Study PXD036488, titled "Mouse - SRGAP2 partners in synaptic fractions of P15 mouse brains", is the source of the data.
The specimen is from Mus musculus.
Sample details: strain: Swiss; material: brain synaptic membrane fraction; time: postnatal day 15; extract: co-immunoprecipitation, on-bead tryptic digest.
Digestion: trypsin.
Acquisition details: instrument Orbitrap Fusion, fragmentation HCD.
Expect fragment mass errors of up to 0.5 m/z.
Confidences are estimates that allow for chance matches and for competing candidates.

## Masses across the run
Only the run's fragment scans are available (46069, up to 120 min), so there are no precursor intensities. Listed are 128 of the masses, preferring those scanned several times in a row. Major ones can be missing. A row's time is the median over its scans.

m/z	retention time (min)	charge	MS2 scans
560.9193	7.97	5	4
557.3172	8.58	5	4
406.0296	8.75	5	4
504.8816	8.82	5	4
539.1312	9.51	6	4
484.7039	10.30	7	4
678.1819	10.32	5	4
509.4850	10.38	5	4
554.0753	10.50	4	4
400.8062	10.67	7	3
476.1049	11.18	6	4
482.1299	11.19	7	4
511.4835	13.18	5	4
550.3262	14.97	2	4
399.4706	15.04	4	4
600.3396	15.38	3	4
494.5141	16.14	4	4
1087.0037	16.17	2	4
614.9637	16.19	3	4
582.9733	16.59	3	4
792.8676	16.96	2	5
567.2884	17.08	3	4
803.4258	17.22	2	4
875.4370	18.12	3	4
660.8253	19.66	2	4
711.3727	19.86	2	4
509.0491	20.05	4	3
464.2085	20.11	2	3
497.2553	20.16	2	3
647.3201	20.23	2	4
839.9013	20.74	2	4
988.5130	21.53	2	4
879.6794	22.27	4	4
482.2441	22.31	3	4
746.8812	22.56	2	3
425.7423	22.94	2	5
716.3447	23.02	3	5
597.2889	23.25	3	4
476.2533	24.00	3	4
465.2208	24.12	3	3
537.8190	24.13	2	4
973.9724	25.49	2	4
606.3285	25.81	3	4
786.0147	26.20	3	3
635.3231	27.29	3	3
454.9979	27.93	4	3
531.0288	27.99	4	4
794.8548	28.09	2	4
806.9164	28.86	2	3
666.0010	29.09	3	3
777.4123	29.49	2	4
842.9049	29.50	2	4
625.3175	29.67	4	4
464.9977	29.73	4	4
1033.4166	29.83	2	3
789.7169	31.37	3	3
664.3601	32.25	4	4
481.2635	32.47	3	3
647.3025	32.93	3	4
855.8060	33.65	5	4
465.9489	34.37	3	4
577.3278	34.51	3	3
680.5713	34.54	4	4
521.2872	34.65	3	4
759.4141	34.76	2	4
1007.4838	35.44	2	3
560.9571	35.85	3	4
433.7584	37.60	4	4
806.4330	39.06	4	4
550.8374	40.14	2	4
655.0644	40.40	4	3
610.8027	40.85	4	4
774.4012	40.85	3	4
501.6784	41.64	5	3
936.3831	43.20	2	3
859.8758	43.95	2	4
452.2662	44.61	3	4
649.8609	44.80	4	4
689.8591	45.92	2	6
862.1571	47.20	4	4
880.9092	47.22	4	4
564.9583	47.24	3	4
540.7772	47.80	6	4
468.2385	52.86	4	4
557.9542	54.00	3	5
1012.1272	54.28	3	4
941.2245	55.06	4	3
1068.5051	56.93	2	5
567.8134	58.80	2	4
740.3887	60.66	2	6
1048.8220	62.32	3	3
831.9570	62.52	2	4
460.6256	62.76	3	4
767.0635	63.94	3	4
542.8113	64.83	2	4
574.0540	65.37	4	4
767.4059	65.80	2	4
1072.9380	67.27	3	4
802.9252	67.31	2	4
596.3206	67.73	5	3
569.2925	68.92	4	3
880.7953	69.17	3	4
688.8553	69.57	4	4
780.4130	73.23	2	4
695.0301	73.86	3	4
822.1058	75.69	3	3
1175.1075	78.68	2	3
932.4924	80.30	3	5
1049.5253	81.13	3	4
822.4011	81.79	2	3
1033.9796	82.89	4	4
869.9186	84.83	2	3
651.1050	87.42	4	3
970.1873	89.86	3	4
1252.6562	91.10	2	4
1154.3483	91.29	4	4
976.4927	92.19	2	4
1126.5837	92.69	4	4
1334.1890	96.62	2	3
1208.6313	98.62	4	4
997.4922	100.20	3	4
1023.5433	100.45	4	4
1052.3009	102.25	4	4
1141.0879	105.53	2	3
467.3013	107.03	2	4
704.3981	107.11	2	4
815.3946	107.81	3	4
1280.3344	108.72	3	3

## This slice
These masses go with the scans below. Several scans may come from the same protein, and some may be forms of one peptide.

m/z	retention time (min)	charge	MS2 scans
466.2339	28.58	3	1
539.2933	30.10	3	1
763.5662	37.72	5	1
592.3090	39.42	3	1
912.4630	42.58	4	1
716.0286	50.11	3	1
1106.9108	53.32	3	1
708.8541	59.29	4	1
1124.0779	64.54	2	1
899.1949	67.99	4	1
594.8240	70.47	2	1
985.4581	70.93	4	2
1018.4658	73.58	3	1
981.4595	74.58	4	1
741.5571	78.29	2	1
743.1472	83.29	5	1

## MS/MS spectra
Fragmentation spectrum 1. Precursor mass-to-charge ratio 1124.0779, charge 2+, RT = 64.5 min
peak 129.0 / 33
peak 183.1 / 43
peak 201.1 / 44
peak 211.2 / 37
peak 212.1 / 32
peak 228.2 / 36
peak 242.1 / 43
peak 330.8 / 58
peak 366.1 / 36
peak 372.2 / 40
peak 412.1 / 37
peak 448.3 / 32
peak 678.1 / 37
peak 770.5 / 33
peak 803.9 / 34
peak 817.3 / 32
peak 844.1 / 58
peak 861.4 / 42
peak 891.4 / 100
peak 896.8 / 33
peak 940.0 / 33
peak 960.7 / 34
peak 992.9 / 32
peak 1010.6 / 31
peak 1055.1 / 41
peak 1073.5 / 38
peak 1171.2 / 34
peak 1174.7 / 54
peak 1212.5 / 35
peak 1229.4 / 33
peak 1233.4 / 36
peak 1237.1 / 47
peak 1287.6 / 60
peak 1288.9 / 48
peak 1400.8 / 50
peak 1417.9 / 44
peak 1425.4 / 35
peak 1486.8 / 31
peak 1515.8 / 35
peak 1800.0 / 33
Potential peptides:
- LNETTETQRTLLNGDLQTSI, strong, 90%
Assigned peaks:
b2-NH3 211.2
b2 228.2
y4 448.3
b15++ 844.1
y9 960.7
y18++ 1010.6
b9 or y10 1073.5
y11 1174.7
b11 1287.6
b12 1400.8
b16 1800.0

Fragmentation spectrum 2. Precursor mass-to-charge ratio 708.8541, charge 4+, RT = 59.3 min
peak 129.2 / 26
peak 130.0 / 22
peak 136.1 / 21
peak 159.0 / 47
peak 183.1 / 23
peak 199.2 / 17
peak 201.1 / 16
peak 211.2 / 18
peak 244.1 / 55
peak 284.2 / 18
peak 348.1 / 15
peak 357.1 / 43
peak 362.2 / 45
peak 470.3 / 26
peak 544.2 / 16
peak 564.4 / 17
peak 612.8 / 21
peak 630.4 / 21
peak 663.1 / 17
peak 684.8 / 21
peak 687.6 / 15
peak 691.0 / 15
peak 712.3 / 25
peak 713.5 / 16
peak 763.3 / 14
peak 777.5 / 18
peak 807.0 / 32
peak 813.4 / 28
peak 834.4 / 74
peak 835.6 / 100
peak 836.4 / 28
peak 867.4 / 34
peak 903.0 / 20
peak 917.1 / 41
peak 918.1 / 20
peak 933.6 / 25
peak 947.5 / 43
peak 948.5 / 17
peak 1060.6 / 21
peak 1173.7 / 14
Potential peptides:
- STQTESFPWVGGETTPGHFVLSSPRK, strong, 90%
Assigned peaks:
y1-H2O 129.2
immonium W 159.0
y4++ 244.1
y10++ 564.4
y11++ 612.8
y19+++ 684.8
y6 687.6
b7-H2O 763.3
y15++ 807.0
y16++ 835.6
y8 933.6
b22++ 1173.7

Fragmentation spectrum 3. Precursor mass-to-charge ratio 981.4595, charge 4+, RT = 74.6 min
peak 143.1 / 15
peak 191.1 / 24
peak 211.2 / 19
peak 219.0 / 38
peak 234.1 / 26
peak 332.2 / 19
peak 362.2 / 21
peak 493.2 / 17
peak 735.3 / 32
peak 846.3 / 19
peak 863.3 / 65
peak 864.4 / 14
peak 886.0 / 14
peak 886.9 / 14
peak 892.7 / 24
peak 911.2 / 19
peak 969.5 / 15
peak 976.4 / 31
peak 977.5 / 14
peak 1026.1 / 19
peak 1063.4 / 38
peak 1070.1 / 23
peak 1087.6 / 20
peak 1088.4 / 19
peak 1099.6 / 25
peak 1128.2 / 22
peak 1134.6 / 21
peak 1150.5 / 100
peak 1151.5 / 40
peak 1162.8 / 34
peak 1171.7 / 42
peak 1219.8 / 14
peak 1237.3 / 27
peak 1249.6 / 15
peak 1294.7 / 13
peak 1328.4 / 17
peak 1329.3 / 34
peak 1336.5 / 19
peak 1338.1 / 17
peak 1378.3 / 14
Potential peptides:
- SMIGEPTNFVHTAHVGSGDLFSGMNSVSSIQNQMQSK, very strong, 99%
Assigned peaks:
a2 191.1
b2 219.0
y2 234.1
b3 332.2
y3 362.2
y4 493.2
y6 735.3
y7-NH3 846.3
y7 863.3
y7 M+1 864.4
b19++ 969.5
y8 976.4
y8 M+1 977.5
b20++ 1026.1
y9 1063.4
y30+++ 1070.1
b21++ 1099.6
y10 1150.5
b23-H2O++ 1162.8
b23++ 1171.7
b24++ 1237.3
y11 1249.6
y12 1336.5
b27-H2O++ 1378.3

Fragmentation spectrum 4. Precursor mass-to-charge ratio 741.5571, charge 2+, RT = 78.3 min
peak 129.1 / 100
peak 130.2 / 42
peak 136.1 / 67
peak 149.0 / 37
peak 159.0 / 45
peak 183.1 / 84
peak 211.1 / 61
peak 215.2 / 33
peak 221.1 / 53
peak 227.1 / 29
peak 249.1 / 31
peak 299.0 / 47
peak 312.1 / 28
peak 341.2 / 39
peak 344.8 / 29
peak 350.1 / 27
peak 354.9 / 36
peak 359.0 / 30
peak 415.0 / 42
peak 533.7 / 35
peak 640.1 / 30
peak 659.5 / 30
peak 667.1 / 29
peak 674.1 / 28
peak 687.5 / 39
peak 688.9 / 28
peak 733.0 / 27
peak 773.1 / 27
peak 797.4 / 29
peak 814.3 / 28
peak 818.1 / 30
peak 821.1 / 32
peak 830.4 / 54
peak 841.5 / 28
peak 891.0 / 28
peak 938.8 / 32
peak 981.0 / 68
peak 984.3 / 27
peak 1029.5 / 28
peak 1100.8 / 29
Potential peptides: unknown

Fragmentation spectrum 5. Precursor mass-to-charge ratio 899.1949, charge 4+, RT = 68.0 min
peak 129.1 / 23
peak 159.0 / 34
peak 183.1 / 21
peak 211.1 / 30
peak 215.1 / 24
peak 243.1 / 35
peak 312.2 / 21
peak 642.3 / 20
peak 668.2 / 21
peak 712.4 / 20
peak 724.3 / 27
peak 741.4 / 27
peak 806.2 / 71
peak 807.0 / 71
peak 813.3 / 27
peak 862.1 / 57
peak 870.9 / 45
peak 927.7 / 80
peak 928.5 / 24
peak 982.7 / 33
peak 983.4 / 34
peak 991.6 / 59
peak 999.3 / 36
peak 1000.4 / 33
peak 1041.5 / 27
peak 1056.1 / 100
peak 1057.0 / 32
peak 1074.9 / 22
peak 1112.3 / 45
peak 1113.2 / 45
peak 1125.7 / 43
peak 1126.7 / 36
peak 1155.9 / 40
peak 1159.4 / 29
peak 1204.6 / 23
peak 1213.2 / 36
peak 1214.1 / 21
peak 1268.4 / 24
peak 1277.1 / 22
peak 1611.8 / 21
Potential peptides:
- IEGGNGNVATQQNSLEQLEPDYFKDMTPTIRK, strong, 90%
Assigned peaks:
y1-H2O 129.1
a2 215.1
b2 243.1
b7 642.3
b8-NH3 724.3
b8 741.4
b17-H2O++ 862.1
b17++ 870.9
b18++ or y15++ 927.7
y16++ 991.6
b11 1041.5
y17++ 1056.1
y18++ 1112.3
y19++ 1155.9
y20++ 1213.2
y21-H2O++ or y21-NH3++ 1268.4
y21++ 1277.1
y13 1611.8

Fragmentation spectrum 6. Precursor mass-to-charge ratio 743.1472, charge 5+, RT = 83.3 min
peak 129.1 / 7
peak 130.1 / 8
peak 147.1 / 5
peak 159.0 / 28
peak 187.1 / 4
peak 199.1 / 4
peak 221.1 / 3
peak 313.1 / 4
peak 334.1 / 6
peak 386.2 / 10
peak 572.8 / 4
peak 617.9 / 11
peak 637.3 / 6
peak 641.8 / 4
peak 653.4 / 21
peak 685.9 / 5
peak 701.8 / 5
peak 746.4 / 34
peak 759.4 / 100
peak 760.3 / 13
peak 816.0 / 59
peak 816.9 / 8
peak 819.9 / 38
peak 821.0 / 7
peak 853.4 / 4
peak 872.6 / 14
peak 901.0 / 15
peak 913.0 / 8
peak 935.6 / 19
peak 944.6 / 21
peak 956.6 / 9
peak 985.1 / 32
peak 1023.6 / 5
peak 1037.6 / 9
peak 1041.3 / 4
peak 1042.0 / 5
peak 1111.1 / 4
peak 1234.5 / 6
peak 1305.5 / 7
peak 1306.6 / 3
Potential peptides:
- REEFRPEAEEEDIIGSWFWAGDEDRFEPAAK, very strong, 99%
Assigned peaks:
y1-NH3 130.1
y1 147.1
immonium W 159.0
y4 386.2
b9++ 572.8
y11++ 617.9
b10++ 637.3
y12++ 653.4
b11++ 701.8
y13++ 746.4
b12++ 759.4
b13++ 816.0
y14++ 819.9
b14++ 872.6
b15++ 901.0
y15++ 913.0
b16-H2O++ 935.6
b16++ or b7 944.6
y16++ 956.6
y17++ 985.1
b17++ 1037.6
b18++ 1111.1
y11 1234.5
y12 1305.5
y12 M+1 1306.6

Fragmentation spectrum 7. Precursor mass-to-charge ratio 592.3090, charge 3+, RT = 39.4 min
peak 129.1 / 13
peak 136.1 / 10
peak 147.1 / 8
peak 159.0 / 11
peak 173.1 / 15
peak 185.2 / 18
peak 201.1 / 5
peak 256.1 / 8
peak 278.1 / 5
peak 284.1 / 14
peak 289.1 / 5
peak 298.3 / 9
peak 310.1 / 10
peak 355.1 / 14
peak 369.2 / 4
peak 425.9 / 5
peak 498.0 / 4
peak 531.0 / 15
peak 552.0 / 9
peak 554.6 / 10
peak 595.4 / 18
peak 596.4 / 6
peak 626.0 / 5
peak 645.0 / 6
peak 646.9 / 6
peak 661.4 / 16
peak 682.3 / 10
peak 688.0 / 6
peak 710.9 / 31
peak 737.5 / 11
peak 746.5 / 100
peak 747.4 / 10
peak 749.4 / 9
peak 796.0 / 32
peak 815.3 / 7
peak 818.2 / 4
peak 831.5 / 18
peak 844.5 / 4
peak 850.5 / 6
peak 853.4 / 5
Potential peptides:
- (+42.01)-AAVAVAVREESRSEMK, very strong, 99%
Assigned peaks:
y1-H2O 129.1
y1 147.1
b2 185.2
a3 256.1
y2 278.1
b3 284.1
b4 355.1
y6++ 369.2
y14+++ 531.0
y10++ 626.0
y11++ 661.4
y12++ 710.9
y6 or y13-H2O++ 737.5
y13++ 746.5
b14++ 749.4
y14++ 796.0
y15++ 831.5

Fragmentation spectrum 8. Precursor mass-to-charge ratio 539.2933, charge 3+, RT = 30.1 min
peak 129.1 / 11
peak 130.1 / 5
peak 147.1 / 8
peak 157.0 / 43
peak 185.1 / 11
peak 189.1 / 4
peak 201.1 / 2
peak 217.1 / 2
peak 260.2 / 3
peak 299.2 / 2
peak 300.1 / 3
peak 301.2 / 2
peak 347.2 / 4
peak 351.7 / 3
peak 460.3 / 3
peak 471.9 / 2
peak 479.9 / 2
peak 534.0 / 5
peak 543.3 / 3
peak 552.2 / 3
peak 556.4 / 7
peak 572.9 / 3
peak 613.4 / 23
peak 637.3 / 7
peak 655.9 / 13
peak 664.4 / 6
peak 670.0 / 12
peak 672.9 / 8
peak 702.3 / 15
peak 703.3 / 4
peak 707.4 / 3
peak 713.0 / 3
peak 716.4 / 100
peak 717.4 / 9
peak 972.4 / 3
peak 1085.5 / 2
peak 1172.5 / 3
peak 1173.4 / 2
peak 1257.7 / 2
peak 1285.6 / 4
Potential peptides:
- AISAENERVGELSLK, very strong, 99%
Assigned peaks:
y1-H2O 129.1
y1 147.1
a2 157.0
b2 185.1
y2 260.2
y3 347.2
y4 460.3
y10++ 572.9
y11++ 637.3
b13-H2O++ 670.0
y12++ 672.9
y13-H2O++ 707.4
y13++ 716.4

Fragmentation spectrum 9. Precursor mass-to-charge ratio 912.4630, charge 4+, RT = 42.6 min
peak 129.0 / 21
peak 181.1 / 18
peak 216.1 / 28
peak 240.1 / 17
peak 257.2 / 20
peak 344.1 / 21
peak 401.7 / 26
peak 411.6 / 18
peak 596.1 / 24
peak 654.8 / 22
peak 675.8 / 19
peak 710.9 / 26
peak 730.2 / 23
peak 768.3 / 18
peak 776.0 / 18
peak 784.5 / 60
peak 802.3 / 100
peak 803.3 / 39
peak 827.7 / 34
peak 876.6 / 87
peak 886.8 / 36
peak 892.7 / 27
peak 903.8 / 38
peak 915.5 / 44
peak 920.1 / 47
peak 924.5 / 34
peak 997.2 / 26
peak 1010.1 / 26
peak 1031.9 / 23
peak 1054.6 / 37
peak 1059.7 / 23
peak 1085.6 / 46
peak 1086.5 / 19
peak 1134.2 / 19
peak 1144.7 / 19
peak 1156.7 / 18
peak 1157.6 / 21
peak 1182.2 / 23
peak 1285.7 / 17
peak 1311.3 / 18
Potential peptides:
- SQQQEQQDPLEKQQLSPSPGQEAGILPETEKAK, strong, 90%
Assigned peaks:
y1-H2O 129.0
b2 216.1
b3 344.1
y7++ 401.7
b13++ or y15++ 784.5
y7 802.3
y7 M+1 803.3
y16++ 827.7
y17++ 876.6
y25+++ 892.7
y8 915.5
y18++ 920.1
b17++ 997.2
y10 1085.6
y10 M+1 1086.5
y31+++ 1144.7
y11 1156.7
y12 1285.7

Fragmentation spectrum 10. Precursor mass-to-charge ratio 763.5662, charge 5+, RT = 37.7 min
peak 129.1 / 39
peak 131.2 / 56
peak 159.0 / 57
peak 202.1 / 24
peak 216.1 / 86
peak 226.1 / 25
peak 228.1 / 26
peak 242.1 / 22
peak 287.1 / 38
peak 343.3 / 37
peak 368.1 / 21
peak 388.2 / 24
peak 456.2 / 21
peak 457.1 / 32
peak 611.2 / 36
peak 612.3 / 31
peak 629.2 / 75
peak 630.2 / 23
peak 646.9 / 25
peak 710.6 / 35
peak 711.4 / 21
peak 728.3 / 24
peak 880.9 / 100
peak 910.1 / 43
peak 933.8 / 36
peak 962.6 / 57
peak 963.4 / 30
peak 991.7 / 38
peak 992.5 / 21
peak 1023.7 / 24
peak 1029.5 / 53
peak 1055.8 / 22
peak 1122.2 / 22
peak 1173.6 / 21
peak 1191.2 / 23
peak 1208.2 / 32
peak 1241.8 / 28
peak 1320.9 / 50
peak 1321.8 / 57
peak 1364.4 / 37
Potential peptides:
- QQLSPSPGQEAGILPETEKAKAEENPGDSSSENSNGK with an M+3 precursor, very weak, 35%
- other, moderate, 65%
Assigned peaks:
y1-H2O or b2++ 129.1
y7++ 368.1
y4-NH3 388.2
b4 457.1
y13++ 646.9
b22-H2O++ 1122.2

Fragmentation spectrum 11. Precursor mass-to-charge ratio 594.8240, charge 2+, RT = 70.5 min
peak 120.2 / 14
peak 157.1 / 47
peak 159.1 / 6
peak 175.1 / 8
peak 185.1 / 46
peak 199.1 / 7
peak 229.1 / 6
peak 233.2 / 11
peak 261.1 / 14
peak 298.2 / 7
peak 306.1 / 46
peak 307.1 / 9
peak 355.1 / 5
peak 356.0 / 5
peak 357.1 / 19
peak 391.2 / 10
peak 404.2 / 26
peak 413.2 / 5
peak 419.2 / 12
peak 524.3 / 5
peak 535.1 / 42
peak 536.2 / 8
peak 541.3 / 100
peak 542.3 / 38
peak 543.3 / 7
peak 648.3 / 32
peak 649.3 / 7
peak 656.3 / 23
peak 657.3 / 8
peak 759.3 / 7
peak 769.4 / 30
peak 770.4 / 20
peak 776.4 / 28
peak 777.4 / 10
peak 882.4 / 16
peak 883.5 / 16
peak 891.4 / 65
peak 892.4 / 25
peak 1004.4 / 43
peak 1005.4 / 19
Potential peptides:
- ALLDQLMGTAR, very strong, 99%
Assigned peaks:
a2 157.1
y1 175.1
b2 185.1
y2-NH3 229.1
b3 298.2
y4 404.2
b4 413.2
b5-NH3 524.3
y5 535.1
y5 M+1 536.2
b5 541.3
b5 M+1 542.3
y6 648.3
y6 M+1 649.3
y7-NH3 759.3
y7 776.4
y7 M+1 777.4
y8 891.4
y8 M+1 892.4
y9 1004.4
y9 M+1 1005.4

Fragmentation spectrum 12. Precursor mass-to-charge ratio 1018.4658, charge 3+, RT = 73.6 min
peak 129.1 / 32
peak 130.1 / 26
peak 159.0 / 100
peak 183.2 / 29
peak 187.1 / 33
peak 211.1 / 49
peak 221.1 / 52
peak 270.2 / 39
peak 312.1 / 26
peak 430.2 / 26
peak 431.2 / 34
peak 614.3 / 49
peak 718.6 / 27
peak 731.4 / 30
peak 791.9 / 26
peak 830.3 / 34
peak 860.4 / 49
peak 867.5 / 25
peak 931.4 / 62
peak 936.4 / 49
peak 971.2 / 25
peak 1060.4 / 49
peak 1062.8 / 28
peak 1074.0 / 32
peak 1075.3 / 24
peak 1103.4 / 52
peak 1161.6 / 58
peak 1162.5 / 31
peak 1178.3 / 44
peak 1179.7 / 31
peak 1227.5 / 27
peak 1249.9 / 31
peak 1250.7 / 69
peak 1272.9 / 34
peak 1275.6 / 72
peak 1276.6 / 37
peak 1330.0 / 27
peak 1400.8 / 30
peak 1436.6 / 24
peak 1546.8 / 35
Potential peptides:
- AGEKEVTDSWFWAGDVNTEAEVEEQAR, very strong, 99%
Assigned peaks:
b2 129.1
immonium W 159.0
b6 614.3
b12++ 718.6
y6 731.4
b8 830.3
y7 860.4
y8 931.4
y9 1060.4
b10 1103.4
y10 1161.6
y10 M+1 1162.5
b11 1250.7
y11 1275.6
y11 M+1 1276.6
b12 1436.6
y14 1546.8

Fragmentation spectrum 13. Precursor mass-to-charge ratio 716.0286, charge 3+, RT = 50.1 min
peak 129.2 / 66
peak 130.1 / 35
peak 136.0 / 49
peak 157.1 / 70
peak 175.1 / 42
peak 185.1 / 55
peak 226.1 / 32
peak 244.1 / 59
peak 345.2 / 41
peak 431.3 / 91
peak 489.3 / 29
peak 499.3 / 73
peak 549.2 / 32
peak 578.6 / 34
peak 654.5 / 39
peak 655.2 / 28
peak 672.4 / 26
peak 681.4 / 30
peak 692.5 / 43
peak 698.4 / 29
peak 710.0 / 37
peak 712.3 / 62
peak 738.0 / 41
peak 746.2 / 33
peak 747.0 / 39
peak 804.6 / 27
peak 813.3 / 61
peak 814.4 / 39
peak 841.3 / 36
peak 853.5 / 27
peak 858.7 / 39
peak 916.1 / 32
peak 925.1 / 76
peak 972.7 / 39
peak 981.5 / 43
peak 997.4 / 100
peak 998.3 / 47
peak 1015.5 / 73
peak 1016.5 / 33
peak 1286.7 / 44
Potential peptides:
- ALLDQLMGTARDGDETRQR, strong, 90%
Assigned peaks:
a2 or y1-H2O 157.1
y1 175.1
b2 185.1
y5++ 345.2
y7++ 431.3
b6 654.5
y12++ 681.4
y18+++ 692.5
y13++ 747.0
y6 804.6
y16++ 925.1
y17++ 981.5

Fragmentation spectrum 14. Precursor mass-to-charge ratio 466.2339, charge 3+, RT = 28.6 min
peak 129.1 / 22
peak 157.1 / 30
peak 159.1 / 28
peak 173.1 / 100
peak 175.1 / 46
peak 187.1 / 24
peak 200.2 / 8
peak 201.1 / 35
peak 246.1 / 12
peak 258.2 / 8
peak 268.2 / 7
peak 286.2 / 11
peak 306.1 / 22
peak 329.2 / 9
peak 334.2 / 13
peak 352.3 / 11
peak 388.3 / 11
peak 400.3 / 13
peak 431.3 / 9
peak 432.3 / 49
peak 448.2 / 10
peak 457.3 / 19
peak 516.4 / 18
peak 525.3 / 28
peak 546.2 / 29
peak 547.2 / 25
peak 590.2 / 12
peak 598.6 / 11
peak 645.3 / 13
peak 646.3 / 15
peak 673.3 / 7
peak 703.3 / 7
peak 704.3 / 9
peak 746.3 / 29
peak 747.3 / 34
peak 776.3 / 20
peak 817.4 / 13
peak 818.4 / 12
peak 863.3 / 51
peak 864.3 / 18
Potential peptides:
- SLFWSGEEAKSR, very strong, 99%
Assigned peaks:
y1-H2O 157.1
immonium W 159.1
a2 173.1
y1 175.1
b2 201.1
y8++ 432.3
y9++ 525.3
y5 590.2
y10++ 598.6
y11-H2O++ 646.3
y7 776.3
y8 863.3
y8 M+1 864.3

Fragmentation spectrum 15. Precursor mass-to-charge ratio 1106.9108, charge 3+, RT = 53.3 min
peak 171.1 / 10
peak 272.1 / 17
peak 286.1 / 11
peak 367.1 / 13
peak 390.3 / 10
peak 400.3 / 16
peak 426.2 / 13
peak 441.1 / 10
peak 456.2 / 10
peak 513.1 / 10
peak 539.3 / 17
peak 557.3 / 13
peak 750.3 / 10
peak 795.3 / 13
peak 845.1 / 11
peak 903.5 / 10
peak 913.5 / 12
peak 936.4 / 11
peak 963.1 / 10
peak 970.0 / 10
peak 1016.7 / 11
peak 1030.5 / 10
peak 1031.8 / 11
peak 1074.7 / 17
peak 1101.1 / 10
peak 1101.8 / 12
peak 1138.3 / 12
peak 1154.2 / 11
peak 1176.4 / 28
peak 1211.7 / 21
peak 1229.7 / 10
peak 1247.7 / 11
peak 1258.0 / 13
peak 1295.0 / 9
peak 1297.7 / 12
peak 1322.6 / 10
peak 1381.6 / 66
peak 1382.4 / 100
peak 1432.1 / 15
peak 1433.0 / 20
Potential peptides:
- AVTIATPATAAPAAVSAATTTSAQEEPAAAPEPRK, strong, 90%
Assigned peaks:
b2 171.1
b3 272.1
y2-NH3 286.1
b4-H2O 367.1
y3 400.3
b5 456.2
b6-H2O 539.3
b6 557.3
y7-H2O 750.3
y9 936.4
y32+++ 1016.7
parent-H2O+++ 1101.1
y24++ 1176.4
y25++ 1211.7
y27++ 1297.7
y12 1322.6
y29++ 1381.6
y30++ 1432.1

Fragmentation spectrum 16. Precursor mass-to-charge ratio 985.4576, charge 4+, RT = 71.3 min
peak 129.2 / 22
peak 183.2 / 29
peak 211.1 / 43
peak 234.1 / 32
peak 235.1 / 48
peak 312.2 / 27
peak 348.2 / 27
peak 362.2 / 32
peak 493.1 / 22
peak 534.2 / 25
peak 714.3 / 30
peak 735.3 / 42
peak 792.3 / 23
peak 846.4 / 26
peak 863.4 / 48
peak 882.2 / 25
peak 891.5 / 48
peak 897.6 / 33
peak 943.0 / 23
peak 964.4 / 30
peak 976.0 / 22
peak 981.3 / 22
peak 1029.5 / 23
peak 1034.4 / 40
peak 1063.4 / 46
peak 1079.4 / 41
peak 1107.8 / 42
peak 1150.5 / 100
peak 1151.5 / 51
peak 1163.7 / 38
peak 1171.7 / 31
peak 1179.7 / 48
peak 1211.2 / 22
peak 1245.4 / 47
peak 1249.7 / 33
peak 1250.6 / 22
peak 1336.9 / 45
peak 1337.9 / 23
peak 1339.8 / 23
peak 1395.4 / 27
Against scan 3, this peptide measures about 15.99 Da heavier. The peaks in common include scan 3's y2, y3, y4, y6, y7, y9, y10 and y11. Shifted by that mass, divided by the ion's charge: that scan's b2 to 235.1, b3 to 348.2, b20++ to 1034.4, b21++ to 1107.8, b23++ to 1179.7.
Potential peptides:
- SM(+15.99)IGEPTNFVHTAHVGSGDLFSGMNSVSSIQNQMQSK, very strong, 99%
Assigned peaks:
y1-H2O 129.2
y2 234.1
b2 235.1
b3 348.2
y3 362.2
y4 493.1
b5 534.2
b7-H2O 714.3
y6 735.3
b8 846.4
y7 863.4
b17++ 891.5
b26+++ 897.6
parent-H2O++++ 981.3
b20++ 1034.4
y9 1063.4
y20++ 1079.4
b21++ 1107.8
y10 1150.5
b23++ 1179.7
b24++ 1245.4
y11 1249.7
y11 M+1 1250.6
b27++ 1395.4

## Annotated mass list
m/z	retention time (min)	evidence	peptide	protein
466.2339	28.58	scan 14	SLFWSGEEAKSR	Gprasp1
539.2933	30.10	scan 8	AISAENERVGELSLK	Dync2i1
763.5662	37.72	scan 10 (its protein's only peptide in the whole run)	QQLSPSPGQEAGILPETEKAKAEENPGDSSSENSNGK with an M+3 precursor (only a guess)	Cpeb4, if the peptide is right (rests on one peptide)
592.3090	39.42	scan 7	(+42.01)-AAVAVAVREESRSEMK	Eif2b4
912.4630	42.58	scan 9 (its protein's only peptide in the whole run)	SQQQEQQDPLEKQQLSPSPGQEAGILPETEKAK	Cpeb4 (rests on one peptide)
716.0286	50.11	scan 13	ALLDQLMGTARDGDETRQR	Luc7l
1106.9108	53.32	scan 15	AVTIATPATAAPAAVSAATTTSAQEEPAAAPEPRK	Srrm1
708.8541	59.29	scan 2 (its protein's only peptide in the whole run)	STQTESFPWVGGETTPGHFVLSSPRK	Rasgrp1 (rests on one peptide)
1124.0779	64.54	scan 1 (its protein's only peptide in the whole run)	LNETTETQRTLLNGDLQTSI	Sstr2 (rests on one peptide)
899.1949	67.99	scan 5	IEGGNGNVATQQNSLEQLEPDYFKDMTPTIRK	Ebag9
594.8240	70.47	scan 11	ALLDQLMGTAR	Luc7l
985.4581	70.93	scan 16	SM(+15.99)IGEPTNFVHTAHVGSGDLFSGMNSVSSIQNQMQSK	Cdc42se2
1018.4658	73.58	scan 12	AGEKEVTDSWFWAGDVNTEAEVEEQAR	Gprasp1
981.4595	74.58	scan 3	SMIGEPTNFVHTAHVGSGDLFSGMNSVSSIQNQMQSK	Cdc42se2
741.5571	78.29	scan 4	unlabelled	-
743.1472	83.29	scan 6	REEFRPEAEEEDIIGSWFWAGDEDRFEPAAK	Gprasp1

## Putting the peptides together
- Scans 6, 12 and 14: 3 peptides of G-protein coupled receptor-associated sorting protein 1 (Gprasp1, Q5U4C1). These scans cover residues 305-316, 541-567 and 763-793 of its 1347 residues.
- Scans 11 and 13: 2 peptides of Putative RNA-binding protein Luc7-like 1 (Luc7l, Q9CYI4). These scans cover residues 9-27 of its 371 residues.